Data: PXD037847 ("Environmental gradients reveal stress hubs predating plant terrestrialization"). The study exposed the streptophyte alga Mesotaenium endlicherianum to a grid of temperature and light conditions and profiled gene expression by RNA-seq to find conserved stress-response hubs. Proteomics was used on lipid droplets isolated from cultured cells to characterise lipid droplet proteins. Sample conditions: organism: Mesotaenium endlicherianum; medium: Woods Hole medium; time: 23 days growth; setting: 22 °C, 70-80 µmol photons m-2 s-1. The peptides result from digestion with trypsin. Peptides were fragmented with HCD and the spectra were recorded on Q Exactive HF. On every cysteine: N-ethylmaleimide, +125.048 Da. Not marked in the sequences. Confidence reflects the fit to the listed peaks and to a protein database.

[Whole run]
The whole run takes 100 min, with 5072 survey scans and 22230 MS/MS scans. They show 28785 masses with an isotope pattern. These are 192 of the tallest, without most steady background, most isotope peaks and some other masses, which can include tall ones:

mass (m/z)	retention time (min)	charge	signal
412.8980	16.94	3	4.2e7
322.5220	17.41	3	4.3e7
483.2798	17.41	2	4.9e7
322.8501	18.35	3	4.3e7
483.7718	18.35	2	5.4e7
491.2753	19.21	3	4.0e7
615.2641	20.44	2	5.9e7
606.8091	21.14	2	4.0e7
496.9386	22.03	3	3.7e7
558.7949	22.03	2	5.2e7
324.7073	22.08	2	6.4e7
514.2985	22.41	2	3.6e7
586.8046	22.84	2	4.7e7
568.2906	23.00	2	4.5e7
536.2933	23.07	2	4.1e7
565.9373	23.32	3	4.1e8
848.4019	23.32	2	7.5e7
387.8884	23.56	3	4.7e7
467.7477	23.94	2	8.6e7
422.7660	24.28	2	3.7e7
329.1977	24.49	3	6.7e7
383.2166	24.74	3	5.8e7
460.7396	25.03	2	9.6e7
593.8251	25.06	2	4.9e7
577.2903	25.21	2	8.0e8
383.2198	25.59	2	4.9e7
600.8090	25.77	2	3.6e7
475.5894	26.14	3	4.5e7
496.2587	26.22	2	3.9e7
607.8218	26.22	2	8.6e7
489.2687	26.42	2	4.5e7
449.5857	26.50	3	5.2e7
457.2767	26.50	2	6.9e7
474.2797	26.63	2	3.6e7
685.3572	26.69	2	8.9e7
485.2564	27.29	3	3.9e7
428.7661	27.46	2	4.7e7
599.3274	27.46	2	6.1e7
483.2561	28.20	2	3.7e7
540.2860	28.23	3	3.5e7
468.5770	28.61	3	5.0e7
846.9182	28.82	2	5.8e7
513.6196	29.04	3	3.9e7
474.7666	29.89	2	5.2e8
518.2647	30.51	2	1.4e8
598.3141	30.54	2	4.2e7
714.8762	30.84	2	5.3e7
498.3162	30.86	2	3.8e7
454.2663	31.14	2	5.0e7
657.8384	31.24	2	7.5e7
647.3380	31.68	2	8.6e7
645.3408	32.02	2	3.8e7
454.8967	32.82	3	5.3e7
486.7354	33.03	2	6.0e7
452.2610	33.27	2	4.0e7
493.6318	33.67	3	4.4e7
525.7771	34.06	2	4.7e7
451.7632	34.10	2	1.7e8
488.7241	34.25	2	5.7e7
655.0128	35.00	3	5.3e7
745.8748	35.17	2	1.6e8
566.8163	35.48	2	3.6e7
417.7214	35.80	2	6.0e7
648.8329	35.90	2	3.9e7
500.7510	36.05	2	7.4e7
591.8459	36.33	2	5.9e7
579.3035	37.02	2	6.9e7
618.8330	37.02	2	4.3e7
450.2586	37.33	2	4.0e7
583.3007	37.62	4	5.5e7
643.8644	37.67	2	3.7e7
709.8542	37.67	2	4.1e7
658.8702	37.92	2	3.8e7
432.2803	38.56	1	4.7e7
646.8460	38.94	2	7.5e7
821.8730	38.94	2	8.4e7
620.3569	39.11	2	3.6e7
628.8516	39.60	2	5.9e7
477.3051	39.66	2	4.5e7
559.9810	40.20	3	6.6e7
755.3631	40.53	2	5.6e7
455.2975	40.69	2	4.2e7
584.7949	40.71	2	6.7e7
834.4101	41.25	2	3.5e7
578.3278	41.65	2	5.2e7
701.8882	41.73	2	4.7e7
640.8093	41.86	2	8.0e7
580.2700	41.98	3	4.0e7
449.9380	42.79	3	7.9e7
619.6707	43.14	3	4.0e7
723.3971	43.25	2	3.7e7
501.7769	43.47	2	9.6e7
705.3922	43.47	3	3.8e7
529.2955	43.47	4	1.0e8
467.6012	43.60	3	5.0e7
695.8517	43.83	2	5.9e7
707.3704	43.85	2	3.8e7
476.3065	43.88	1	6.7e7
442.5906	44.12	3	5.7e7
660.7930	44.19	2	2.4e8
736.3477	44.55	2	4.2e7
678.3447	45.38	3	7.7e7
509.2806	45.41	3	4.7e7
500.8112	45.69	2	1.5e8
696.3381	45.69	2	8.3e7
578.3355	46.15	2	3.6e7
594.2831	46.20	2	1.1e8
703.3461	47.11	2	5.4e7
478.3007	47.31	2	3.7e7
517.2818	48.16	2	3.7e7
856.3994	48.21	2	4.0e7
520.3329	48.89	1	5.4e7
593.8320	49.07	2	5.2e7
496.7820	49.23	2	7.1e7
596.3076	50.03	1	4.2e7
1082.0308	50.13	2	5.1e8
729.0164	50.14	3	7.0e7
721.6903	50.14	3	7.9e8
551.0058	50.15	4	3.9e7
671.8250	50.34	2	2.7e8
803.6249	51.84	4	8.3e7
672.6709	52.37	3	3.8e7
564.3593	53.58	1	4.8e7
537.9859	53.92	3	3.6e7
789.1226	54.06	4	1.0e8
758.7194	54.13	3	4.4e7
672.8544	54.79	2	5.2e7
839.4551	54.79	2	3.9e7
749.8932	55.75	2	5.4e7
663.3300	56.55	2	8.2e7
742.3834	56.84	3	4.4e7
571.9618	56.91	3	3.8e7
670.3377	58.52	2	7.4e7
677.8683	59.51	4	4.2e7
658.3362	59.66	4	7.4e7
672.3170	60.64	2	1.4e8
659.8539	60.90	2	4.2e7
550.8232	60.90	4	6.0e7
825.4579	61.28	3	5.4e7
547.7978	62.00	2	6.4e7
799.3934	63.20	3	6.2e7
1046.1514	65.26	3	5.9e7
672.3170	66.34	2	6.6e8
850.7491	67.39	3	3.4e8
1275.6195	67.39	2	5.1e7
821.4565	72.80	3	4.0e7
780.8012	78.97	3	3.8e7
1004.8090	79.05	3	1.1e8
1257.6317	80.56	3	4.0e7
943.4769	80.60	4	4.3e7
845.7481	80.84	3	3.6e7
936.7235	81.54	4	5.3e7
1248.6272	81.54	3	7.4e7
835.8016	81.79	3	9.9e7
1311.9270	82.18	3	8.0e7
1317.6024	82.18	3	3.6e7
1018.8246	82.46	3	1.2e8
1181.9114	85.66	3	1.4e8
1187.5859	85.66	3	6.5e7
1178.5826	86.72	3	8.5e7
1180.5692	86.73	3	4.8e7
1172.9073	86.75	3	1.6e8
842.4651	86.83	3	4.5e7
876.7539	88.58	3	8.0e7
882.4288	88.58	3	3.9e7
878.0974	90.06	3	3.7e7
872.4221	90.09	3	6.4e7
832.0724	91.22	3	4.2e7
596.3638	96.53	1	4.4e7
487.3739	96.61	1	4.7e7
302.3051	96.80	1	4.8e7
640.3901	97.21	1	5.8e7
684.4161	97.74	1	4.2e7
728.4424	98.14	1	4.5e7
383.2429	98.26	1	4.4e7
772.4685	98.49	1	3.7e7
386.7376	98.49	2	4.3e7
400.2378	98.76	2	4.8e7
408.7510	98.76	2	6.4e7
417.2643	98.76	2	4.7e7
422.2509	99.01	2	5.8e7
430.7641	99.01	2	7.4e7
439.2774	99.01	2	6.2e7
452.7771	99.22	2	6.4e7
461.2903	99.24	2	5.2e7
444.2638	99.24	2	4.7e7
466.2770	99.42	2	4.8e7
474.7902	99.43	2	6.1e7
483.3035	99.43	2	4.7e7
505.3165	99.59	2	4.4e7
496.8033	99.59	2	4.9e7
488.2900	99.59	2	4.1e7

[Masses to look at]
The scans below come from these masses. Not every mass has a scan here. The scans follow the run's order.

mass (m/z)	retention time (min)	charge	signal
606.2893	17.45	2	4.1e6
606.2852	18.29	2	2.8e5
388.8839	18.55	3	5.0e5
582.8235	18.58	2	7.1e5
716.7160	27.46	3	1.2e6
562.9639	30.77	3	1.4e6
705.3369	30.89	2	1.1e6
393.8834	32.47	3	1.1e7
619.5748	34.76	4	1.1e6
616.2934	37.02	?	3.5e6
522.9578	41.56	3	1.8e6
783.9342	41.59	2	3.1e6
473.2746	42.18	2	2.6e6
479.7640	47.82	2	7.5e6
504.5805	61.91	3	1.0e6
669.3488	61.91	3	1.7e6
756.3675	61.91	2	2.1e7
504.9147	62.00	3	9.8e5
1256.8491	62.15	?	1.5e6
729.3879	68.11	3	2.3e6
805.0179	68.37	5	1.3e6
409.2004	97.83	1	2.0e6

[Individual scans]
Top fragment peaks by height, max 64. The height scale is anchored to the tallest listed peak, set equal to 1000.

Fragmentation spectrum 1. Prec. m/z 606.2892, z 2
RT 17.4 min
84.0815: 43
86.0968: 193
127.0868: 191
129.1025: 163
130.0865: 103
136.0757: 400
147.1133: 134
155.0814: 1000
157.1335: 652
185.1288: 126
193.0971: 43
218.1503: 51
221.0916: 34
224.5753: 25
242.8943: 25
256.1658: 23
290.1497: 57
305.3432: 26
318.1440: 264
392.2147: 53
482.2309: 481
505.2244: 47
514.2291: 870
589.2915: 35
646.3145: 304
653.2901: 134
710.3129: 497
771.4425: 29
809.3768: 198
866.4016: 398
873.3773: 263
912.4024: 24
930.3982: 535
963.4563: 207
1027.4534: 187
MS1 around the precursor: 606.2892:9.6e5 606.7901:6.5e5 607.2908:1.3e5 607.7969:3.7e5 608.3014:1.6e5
Peptide: AIPGYGGGM[Oxidation]SSAK
Chance of being right: 99%
Close rivals: none
Matched peaks:
155.08 PG internal
514.23 y11(2+)
157.13 a2
930.40 y10
710.31 y8
482.23 y11-64(2+)
136.08 imm. Y
866.40 y10-64
646.31 y8-64
318.14 y7-18(2+)
873.38 y9
963.46 y11-64
809.38 y9-64
86.10 imm. L/I
127.09 PG-28 internal
1027.45 y11
129.10 y1-18
147.11 y1
653.29 y7
185.13 b2
130.09 y1-17
392.21 y4
218.15 y2
505.22 y11-18(2+)
193.10 GY-28 internal
84.08 imm. K-17
589.29 y7-64
221.09 GY internal

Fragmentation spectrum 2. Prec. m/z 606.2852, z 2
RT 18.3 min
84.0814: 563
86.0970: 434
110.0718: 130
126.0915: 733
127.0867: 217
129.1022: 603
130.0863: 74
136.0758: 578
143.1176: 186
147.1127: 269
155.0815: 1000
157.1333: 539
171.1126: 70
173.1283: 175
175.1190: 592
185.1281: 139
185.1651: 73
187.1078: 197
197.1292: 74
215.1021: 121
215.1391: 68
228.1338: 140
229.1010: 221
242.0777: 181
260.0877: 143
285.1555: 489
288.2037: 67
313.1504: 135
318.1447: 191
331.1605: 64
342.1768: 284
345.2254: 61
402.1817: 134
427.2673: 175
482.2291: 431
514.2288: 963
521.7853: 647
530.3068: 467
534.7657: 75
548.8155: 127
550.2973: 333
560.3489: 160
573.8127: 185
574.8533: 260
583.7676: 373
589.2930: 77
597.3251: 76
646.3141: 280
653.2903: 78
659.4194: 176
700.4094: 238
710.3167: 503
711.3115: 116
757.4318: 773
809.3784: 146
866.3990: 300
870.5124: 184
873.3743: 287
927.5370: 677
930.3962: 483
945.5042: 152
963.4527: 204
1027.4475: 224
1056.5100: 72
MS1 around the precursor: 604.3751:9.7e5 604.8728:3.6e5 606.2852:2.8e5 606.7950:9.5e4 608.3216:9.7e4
Same precursor as scan 1. The peaks in common include scan 1's b2, y1, y7, y8, y9, y10, y11 and y11(2+).
Peptide: AIPGYGGGM[Oxidation]SSAK
Chance of being right: 99%
Close rivals: none
Matched peaks:
514.23 y11(2+)
129.10 y1-18
136.08 imm. Y
84.08 imm. K-17
157.13 a2
710.32 y8
930.40 y10
86.10 imm. L/I
482.23 y11-64(2+)
866.40 y10-64
873.37 y9
646.31 y8-64
147.11 y1
1027.45 y11
963.45 y11-64
318.14 y7-18(2+)
809.38 y9-64
185.13 b2
653.29 y7
589.29 y7-64
130.09 y1-17

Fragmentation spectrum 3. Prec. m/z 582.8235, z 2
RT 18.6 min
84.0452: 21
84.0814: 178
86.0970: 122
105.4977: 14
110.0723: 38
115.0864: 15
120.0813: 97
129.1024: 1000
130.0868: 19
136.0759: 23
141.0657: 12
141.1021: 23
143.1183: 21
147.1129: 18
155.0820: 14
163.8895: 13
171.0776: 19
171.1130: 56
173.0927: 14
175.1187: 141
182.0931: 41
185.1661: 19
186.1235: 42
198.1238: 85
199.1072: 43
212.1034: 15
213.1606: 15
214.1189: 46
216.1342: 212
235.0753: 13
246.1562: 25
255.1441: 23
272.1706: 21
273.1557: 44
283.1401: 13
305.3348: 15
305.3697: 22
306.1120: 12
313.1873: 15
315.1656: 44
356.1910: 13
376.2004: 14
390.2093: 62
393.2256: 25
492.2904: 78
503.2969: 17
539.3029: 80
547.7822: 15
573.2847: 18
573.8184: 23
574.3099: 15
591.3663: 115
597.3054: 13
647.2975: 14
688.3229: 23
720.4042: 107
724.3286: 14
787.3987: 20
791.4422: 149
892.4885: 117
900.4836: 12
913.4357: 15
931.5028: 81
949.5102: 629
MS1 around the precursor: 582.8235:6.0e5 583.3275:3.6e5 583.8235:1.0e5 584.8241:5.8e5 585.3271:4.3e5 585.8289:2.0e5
Peptide: SKGTAEVVFAR
Chance of being right: 99%
Close rivals: none
Matched peaks:
949.51 y9
216.13 b2
84.08 imm. K-17
791.44 y7
175.12 y1
892.49 y8
591.37 y5
720.40 y6
120.08 imm. F
198.12 b2-18
931.50 y9-18
539.30 y10(2+)
492.29 y4
214.12 b5-18(2+)
273.16 b3
199.11 b2-17
186.12 KG internal
393.23 y3
246.16 y2
573.82 parent-18(2+)
255.14 b3-18
84.05 imm. E-18
574.31 parent-17(2+)
376.20 y3-17
155.08 TA-18 internal
173.09 TA internal
356.19 b4-18

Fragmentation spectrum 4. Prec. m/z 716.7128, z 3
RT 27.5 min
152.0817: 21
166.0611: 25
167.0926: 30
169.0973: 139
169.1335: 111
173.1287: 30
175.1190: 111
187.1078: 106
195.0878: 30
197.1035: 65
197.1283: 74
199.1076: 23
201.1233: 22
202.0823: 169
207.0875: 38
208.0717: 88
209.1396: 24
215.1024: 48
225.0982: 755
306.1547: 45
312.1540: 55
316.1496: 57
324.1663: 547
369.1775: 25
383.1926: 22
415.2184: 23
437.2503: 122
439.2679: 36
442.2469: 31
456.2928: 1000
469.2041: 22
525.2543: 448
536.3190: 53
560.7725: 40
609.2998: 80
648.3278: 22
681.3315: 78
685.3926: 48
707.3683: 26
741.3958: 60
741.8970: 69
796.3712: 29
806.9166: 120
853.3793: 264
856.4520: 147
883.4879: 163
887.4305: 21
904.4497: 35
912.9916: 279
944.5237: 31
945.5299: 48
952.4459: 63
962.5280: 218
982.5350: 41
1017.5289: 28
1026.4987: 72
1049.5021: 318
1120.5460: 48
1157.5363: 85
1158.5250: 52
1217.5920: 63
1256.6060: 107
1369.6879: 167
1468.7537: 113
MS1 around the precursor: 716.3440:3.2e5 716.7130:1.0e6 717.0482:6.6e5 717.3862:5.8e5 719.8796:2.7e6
Peptide: SHVIVMGATNRPNSIDPALR
Chance of being right: 90%
Close rivals: none
Matched peaks:
456.29 y4
225.10 b2
324.17 b3
912.99 y17(2+)
962.53 y18(2+)
202.08 NS internal
856.45 y16(2+)
169.10 PA internal
437.25 b4
806.92 y15(2+)
175.12 y1
741.90 y14(2+)+i
197.10 a2
741.40 y14(2+)
316.15 SID internal
536.32 b5
306.15 b3-18
982.54 y9
207.09 b2-18
439.27 y4-17
173.13 SI-28 internal
201.12 SI internal

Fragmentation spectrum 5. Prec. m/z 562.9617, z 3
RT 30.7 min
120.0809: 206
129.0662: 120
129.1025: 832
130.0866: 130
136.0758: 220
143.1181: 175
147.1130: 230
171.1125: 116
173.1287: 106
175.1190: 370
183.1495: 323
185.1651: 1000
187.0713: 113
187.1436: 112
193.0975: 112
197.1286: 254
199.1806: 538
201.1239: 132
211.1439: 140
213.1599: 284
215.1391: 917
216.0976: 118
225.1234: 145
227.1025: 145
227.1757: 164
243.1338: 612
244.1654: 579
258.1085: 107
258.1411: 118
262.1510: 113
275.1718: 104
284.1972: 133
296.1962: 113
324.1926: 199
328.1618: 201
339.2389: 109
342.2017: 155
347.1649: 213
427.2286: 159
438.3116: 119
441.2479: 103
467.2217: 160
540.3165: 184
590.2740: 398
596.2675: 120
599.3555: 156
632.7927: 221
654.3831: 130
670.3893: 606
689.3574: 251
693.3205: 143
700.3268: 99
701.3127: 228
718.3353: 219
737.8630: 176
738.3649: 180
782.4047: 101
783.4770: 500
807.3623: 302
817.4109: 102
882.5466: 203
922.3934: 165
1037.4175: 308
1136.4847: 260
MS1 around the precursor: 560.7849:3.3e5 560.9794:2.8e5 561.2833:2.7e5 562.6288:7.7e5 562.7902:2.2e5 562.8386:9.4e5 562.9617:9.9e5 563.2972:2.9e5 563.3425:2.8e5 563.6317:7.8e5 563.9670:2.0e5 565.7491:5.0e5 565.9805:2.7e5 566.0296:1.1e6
Peptide: LIGLAGETNVQGEEQK isolated at M+1
Chance of being right: 95%
Close rivals: none
Matched peaks:
129.10 y1-18
199.18 a2
590.27 y5
147.11 y1
701.31 y6-17
718.34 y6
227.18 b2
284.20 b3
654.38 b7
130.09 y1-17
275.17 y2
817.41 y7
700.33 y6-18

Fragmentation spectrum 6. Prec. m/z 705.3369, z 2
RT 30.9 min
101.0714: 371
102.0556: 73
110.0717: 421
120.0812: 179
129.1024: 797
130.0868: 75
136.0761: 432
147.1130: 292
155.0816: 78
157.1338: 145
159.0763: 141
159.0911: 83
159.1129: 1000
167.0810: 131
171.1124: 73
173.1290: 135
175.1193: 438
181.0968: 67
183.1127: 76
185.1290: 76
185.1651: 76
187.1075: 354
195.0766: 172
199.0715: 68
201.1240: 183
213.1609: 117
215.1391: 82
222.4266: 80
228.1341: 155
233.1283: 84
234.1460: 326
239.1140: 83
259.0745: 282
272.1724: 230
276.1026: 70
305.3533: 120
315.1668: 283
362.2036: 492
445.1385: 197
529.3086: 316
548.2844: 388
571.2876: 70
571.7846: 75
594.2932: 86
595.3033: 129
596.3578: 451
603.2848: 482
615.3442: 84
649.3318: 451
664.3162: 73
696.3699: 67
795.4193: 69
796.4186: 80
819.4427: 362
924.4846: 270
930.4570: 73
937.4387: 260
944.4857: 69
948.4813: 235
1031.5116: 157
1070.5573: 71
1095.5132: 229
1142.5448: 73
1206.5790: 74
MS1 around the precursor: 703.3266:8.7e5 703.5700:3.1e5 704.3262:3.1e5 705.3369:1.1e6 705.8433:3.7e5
Peptide: SVQM[Oxidation]EGLTWGASK
Chance of being right: 99%
Close rivals: none
Matched peaks:
159.11 a2
129.10 y1-18
362.20 y4
603.28 y11-18(2+)
649.33 y6
548.28 y5
101.07 imm. Q
819.44 y8
187.11 b2
234.15 y2
147.11 y1
315.17 b3
948.48 y9
1095.51 y10
1031.51 y10-64
159.09 imm. W
130.09 y1-17
102.06 imm. E

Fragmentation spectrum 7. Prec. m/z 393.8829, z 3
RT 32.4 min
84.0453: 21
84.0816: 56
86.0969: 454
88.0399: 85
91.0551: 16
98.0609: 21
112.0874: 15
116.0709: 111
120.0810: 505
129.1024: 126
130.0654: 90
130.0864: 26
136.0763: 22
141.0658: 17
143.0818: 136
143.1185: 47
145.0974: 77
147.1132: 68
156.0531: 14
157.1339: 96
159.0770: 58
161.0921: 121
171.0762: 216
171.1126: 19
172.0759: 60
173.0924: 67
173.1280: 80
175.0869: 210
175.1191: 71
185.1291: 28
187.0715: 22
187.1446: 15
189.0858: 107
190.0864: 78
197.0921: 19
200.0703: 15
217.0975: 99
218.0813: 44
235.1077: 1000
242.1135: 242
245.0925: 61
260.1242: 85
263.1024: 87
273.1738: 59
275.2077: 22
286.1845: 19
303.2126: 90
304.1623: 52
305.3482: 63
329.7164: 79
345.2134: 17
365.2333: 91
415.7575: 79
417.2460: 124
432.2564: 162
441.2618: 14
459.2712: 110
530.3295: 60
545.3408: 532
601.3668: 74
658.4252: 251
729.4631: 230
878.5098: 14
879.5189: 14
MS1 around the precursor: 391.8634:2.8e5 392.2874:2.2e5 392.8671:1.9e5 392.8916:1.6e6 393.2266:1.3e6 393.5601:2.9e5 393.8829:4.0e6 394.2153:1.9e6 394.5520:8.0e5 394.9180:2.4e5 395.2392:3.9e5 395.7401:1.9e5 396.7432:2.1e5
Peptide: DFSTAILERK
Chance of being right: 99%
Close rivals: none
Matched peaks:
235.11 a2
545.34 y4
120.08 imm. F
86.10 imm. L/I
658.43 y5
242.11 STA-18 internal
729.46 y6
171.08 ST-18 internal
432.26 y3
129.10 y1-18
161.09 ST-28 internal
459.27 y8(2+)
189.09 ST internal
157.13 AI-28 internal
365.23 y6(2+)
303.21 y2
263.10 b2
88.04 a1
260.12 STA internal
415.76 y7(2+)
329.72 y5(2+)
145.10 TA-28 internal
147.11 y1
173.09 TA internal
245.09 b2-18
273.17 y4(2+)
84.08 imm. K-17
185.13 AI internal
130.09 y1-17
84.05 imm. E-18
286.18 y2-17
112.09 imm. R-17

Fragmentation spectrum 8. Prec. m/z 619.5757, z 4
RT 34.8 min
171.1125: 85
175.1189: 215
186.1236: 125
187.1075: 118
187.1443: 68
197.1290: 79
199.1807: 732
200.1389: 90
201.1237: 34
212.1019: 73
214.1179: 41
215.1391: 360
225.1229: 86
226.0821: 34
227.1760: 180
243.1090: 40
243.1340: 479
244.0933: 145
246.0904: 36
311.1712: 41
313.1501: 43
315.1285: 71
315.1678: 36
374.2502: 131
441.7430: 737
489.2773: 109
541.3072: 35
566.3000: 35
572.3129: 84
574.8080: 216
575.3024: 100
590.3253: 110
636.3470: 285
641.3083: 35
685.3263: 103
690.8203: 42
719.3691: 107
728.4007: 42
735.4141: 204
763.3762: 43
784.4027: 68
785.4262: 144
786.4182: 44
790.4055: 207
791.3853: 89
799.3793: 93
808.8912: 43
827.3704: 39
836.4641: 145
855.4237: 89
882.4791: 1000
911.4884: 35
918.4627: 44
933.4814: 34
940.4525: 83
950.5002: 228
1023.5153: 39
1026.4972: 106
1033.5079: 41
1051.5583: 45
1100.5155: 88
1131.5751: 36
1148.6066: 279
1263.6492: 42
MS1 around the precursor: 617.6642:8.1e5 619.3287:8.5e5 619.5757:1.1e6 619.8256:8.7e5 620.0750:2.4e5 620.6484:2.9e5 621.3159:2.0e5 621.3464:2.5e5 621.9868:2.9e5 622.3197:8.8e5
Peptide: LIGDAAKNQVAMNPTNTVFDAKR isolated at M+1
Chance of being right: 60%
Close rivals: LIGDAAKNQVAMN[Deamidated]PTNTVFDAKR (25%)
The extra dalton could be deamidation or an isotope peak.
Matched peaks (best match):
199.18 a2
636.35 y5
1148.61 y10
950.50 y8
574.81 y10(2+)
175.12 y1
735.41 y6
227.18 b2
244.09 GDA internal
836.46 y7
374.25 y3
489.28 y4
315.13 GDAA internal
1051.56 y9
313.15 NPT internal
1131.58 y10-17
315.17 NTV internal
911.49 b9
566.30 y10-17(2+)
933.48 y8-17

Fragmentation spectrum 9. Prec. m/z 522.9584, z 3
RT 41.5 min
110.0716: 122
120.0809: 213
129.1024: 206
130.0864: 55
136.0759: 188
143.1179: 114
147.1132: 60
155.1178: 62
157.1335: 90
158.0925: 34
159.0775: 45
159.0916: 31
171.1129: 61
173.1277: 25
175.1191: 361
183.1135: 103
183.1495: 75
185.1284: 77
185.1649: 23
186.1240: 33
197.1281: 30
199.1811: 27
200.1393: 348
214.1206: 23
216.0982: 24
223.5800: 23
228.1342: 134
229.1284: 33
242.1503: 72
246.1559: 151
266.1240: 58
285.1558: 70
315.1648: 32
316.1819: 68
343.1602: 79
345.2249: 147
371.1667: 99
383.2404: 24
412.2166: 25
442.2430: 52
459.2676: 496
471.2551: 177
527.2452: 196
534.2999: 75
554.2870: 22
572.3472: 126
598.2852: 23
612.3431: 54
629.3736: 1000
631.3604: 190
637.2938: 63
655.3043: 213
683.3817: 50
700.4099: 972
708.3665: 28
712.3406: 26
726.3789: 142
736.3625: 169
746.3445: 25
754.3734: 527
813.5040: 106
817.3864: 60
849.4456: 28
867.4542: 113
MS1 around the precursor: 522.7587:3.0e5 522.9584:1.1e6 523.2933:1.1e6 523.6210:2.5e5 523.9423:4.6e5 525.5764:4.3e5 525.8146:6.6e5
Peptide: [Gln->pyro-Glu]-QATKDAGVIAGLNVAR
Chance of being right: 99%
Close rivals: none
Matched peaks:
629.37 y6
700.41 y7
754.37 b8
459.27 y4
175.12 y1
200.14 LN-28 internal
655.30 b7
527.25 b5
736.36 b8-18
246.16 y2
345.22 y3
726.38 a8
228.13 LN internal
572.35 y5
143.12 GL-28 internal
867.45 b9
157.13 IA-28 internal
343.16 DAGV internal
185.13 IA internal
242.15 IAG internal
285.16 GLN internal
637.29 b7-18
171.11 GL internal
612.34 y6-17
442.24 y4-17
683.38 y7-17
158.09 y1-17
186.12 NV-28 internal
229.13 y2-17
315.16 KDA internal
849.45 b9-18
412.22 b4
598.29 b6
214.12 NV internal

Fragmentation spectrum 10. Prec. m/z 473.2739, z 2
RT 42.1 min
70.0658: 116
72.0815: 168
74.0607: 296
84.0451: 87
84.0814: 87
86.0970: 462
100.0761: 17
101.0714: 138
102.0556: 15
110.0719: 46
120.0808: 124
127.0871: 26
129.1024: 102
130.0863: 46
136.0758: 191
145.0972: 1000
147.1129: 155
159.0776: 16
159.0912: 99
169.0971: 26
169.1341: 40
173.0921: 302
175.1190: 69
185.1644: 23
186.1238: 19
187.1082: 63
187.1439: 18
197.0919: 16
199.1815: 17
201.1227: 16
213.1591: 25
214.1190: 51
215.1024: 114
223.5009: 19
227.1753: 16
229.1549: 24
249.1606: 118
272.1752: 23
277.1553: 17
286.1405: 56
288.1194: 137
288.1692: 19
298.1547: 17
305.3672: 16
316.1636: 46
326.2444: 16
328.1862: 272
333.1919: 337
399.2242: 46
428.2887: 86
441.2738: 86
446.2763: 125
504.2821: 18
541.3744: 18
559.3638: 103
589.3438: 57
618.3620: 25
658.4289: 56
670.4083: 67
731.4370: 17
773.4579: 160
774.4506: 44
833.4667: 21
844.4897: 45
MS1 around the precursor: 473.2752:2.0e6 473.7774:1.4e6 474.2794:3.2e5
Peptide: TADVLLWK
Chance of being right: 99%
Close rivals: none
Matched peaks:
145.10 a2
86.10 imm. L/I
333.19 y2
173.09 b2
74.06 a1
328.19 DVL internal
72.08 imm. V
773.46 y6
147.11 y1
288.12 b3
446.28 y3
215.10 DV internal
559.36 y4
129.10 y1-18
159.09 imm. W
84.08 imm. K-17
441.27 DVLL internal
187.11 DV-28 internal
286.14 ADV internal
658.43 y5
130.09 y1-17
316.16 y2-17
399.22 ADVL internal
844.49 y7
213.16 VL internal
185.16 VL-28 internal
199.18 LL-28 internal
326.24 VLL internal
227.18 LL internal

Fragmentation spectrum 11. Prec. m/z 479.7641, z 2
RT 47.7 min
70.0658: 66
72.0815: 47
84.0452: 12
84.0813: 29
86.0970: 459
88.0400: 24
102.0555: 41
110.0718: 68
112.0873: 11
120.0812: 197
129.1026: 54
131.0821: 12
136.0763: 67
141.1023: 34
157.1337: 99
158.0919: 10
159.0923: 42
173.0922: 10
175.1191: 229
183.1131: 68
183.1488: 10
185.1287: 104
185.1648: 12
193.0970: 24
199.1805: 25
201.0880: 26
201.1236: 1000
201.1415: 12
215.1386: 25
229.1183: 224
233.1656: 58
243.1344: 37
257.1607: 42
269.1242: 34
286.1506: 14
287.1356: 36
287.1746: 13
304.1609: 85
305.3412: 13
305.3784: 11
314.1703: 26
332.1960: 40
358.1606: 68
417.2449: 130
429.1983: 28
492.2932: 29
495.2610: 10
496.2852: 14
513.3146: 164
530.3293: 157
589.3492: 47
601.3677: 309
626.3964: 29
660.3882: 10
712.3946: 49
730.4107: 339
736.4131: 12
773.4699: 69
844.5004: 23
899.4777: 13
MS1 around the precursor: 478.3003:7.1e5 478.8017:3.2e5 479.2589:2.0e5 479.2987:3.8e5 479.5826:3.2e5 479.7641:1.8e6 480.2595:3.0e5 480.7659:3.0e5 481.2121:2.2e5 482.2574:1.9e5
Peptide: DLEALIQ[Deamidated]R
Chance of being right: 99%
Close rivals: none
Matched peaks:
201.12 a2
86.10 imm. L/I
730.41 y6
601.37 y5
175.12 y1
229.12 b2
530.33 y4
417.24 y3
185.13 AL internal
157.13 AL-28 internal
304.16 y2
358.16 b3
712.39 y6-18
102.06 imm. E
243.13 LE internal
287.14 y2-17
429.20 b4
314.17 LEA internal
201.09 EA internal
215.14 LE-28 internal
88.04 a1
286.15 y2-18
84.05 imm. E-18
112.09 imm. R-17
158.09 y1-17
173.09 EA-28 internal

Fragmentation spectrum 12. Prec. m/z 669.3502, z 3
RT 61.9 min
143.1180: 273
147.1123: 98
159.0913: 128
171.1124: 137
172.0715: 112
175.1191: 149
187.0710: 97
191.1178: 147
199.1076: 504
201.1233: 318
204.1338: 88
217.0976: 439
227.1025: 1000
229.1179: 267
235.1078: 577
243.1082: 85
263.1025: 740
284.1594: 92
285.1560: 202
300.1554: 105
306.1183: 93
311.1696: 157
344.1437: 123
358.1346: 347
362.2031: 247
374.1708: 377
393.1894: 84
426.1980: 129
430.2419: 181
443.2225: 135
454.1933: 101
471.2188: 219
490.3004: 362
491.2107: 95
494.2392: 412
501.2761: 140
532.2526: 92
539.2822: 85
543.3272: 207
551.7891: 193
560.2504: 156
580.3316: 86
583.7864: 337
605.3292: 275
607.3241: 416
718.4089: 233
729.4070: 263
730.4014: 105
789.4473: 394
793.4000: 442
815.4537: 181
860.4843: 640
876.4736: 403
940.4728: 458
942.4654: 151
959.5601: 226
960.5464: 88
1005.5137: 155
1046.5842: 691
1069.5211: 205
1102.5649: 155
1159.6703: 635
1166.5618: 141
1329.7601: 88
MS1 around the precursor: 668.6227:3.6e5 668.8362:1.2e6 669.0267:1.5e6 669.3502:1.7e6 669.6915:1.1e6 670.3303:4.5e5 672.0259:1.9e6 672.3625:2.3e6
Peptide: FDIDAN[Deamidated]GILSVAAIDKGTGK
Chance of being right: 80%
Close rivals: FDIDANGILSVAAIDKGTGK isolated at M+1 (10%)
The extra dalton could be deamidation or an isotope peak.
Matched peaks (best match):
263.10 b2
1046.58 y11
860.48 y9
1159.67 y12
235.11 a2
789.45 y8
490.30 y5
605.33 y6
362.20 y4
718.41 y7
959.56 y10
942.47 b9-18
344.14 DID internal
300.16 IDA internal
147.11 y1
491.21 b4
204.13 y2
1329.76 y14
580.33 y12(2+)

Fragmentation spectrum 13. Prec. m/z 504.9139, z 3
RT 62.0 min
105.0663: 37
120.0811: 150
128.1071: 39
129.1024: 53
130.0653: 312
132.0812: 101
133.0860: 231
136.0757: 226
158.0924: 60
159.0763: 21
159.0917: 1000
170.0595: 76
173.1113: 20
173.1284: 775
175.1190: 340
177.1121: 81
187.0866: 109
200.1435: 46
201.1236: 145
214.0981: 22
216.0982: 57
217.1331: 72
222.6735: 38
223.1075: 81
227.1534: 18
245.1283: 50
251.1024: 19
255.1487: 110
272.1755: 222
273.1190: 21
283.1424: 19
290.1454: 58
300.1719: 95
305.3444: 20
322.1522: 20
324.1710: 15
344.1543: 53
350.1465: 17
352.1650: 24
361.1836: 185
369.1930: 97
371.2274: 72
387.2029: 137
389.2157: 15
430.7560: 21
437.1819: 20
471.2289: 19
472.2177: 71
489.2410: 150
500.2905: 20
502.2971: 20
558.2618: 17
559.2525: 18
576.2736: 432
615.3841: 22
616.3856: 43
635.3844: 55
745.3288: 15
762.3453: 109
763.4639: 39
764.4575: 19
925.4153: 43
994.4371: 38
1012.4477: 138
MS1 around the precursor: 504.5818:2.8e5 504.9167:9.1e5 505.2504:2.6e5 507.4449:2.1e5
Peptide: SIWLSYWSQADR isolated at M+1
Chance of being right: 99%
Close rivals: none
Matched peaks:
159.09 imm. W
173.13 a2
576.27 y5
175.12 y1
136.08 imm. Y
272.18 IW-28 internal
361.18 y3
489.24 y4
201.12 b2
1012.45 y8
387.20 b3
369.19 b3-18
300.17 IW internal
223.11 SY-28 internal
472.22 y4-17
158.09 y1-17
290.15 y2
216.10 SQ internal
344.15 y3-17
925.42 y7
994.44 y8-18
273.12 y2-17
437.18 SYW internal
500.29 b4
471.23 y4-18
251.10 SY internal
559.25 y5-17
558.26 y5-18
745.33 y6-17

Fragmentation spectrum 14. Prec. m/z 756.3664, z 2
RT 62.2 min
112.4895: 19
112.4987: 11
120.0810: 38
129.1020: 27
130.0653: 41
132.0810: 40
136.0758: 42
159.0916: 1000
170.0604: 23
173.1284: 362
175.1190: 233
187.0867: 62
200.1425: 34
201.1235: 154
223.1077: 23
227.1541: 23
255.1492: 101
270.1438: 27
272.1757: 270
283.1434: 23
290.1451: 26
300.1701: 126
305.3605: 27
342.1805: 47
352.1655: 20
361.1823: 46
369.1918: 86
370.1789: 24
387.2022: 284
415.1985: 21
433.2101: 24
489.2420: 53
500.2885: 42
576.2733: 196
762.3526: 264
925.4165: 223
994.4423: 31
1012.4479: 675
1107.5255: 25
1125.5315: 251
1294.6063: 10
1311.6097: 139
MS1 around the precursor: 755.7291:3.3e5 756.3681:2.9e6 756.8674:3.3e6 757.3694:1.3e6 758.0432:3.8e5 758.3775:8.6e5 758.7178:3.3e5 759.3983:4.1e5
Peptide: SIWLSYWSQADR
Chance of being right: 99%
Close rivals: none
Matched peaks:
159.09 imm. W
1012.45 y8
173.13 a2
387.20 b3
272.18 IW-28 internal
762.35 y6
1125.53 y9
175.12 y1
925.42 y7
576.27 y5
201.12 b2
1311.61 y10
300.17 IW internal
369.19 b3-18
489.24 y4
361.18 y3
136.08 imm. Y
500.29 b4
994.44 y8-18
290.15 y2
1107.53 y9-18

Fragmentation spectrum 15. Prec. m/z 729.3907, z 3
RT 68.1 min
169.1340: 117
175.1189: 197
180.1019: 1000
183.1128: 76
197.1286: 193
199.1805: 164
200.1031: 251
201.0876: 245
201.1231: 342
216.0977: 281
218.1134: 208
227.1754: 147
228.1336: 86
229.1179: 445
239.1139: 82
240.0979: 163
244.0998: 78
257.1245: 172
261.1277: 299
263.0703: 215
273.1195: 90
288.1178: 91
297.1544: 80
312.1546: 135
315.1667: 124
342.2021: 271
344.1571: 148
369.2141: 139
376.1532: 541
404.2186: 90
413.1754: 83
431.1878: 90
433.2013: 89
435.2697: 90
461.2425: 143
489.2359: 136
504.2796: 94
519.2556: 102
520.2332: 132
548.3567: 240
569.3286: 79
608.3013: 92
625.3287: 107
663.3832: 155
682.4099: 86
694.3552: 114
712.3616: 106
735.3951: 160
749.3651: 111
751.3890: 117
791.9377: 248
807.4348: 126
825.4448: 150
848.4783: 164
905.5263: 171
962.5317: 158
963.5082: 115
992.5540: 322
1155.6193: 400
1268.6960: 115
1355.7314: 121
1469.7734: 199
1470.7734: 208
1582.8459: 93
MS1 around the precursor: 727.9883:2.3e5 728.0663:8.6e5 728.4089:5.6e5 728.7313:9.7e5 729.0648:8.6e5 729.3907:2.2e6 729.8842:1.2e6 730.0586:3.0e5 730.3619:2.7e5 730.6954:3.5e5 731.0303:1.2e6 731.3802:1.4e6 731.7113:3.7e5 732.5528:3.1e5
Peptide: LM[Oxidation]DIIINSLYSNKDIFLR isolated at M+2
Chance of being right: 99%
Close rivals: none
Matched peaks:
376.15 b3
1155.62 y9
992.55 y8
261.13 b2
342.20 DII internal
791.94 y13(2+)
548.36 y4
1470.77 y12+i
1469.77 y12
175.12 y1
197.13 b2-64
905.53 y7
848.48 y14(2+)
735.40 y12(2+)
962.53 y16(2+)
663.38 y5
461.24 a4
489.24 b4
312.15 b3-64
315.17 INS internal
1355.73 y11
1268.70 y10
504.28 KDIF internal
1582.85 y13
435.27 y3
297.15 INS-18 internal

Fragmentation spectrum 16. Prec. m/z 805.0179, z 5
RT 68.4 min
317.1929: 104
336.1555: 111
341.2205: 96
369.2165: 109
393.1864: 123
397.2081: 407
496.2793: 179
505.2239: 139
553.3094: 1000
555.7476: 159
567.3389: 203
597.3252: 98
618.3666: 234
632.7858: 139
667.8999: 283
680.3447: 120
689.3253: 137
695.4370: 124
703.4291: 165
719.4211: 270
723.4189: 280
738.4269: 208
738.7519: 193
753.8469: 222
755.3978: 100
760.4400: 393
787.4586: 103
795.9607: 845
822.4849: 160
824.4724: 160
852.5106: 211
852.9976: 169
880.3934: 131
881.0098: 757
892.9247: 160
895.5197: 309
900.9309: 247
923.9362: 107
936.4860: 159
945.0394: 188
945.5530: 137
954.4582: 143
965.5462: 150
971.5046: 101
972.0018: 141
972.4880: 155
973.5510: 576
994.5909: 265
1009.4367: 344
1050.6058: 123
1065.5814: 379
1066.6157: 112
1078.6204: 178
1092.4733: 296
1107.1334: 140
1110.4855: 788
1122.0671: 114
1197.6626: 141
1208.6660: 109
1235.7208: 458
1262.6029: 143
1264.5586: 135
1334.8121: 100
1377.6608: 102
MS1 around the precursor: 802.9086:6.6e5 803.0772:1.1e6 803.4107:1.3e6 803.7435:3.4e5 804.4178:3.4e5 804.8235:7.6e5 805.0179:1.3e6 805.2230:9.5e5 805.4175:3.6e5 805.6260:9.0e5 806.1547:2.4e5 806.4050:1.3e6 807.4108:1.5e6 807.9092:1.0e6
Peptide: TPGHPENFETPGVEVTTGPLGQGIAN[Deamidated]AVGLALAEKHLAAR
Chance of being right: 40%
Close rivals: TPGHPENFETPGVEVTTGPLGQGIANAVGLALAEKHLAAR isolated at M+1 (35%); TPGHPENFETPGVEVTTGPLGQ[Deamidated]GIANAVGLALAEKHLAAR (15%)
The extra dalton could be deamidation or an isotope peak.
Matched peaks (best match):
1110.49 b10
1009.44 b9
895.52 y8
1092.47 b10-18
567.34 y5
824.47 y7
555.75 b10(2+)
505.22 b9(2+)
632.79 b12(2+)
1264.56 b12
880.39 b8
695.44 y6
393.19 b4
369.22 TGPL internal
317.19 y3
1377.66 b28-18(2+)
341.22 AVGL internal

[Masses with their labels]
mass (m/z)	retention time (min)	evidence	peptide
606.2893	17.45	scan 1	AIPGYGGGM[Oxidation]SSAK
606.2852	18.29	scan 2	AIPGYGGGM[Oxidation]SSAK
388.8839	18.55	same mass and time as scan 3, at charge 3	SKGTAEVVFAR
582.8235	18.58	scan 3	SKGTAEVVFAR
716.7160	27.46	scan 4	SHVIVMGATNRPNSIDPALR
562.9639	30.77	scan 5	LIGLAGETNVQGEEQK isolated at M+1
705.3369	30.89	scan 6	SVQM[Oxidation]EGLTWGASK
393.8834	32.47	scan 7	DFSTAILERK
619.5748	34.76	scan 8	LIGDAAKNQVAMNPTNTVFDAKR isolated at M+1 (uncertain)
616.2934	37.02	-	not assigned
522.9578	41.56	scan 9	[Gln->pyro-Glu]-QATKDAGVIAGLNVAR
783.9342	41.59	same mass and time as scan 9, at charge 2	[Gln->pyro-Glu]-QATKDAGVIAGLNVAR
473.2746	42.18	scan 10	TADVLLWK
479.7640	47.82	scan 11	DLEALIQ[Deamidated]R
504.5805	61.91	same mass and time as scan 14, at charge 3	SIWLSYWSQADR
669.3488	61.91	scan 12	FDIDAN[Deamidated]GILSVAAIDKGTGK (uncertain)
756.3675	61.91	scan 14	SIWLSYWSQADR
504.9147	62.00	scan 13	SIWLSYWSQADR isolated at M+1
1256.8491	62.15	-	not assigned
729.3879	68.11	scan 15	LM[Oxidation]DIIINSLYSNKDIFLR isolated at M+2
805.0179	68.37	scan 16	TPGHPENFETPGVEVTTGPLGQGIAN[Deamidated]AVGLALAEKHLAAR (uncertain)
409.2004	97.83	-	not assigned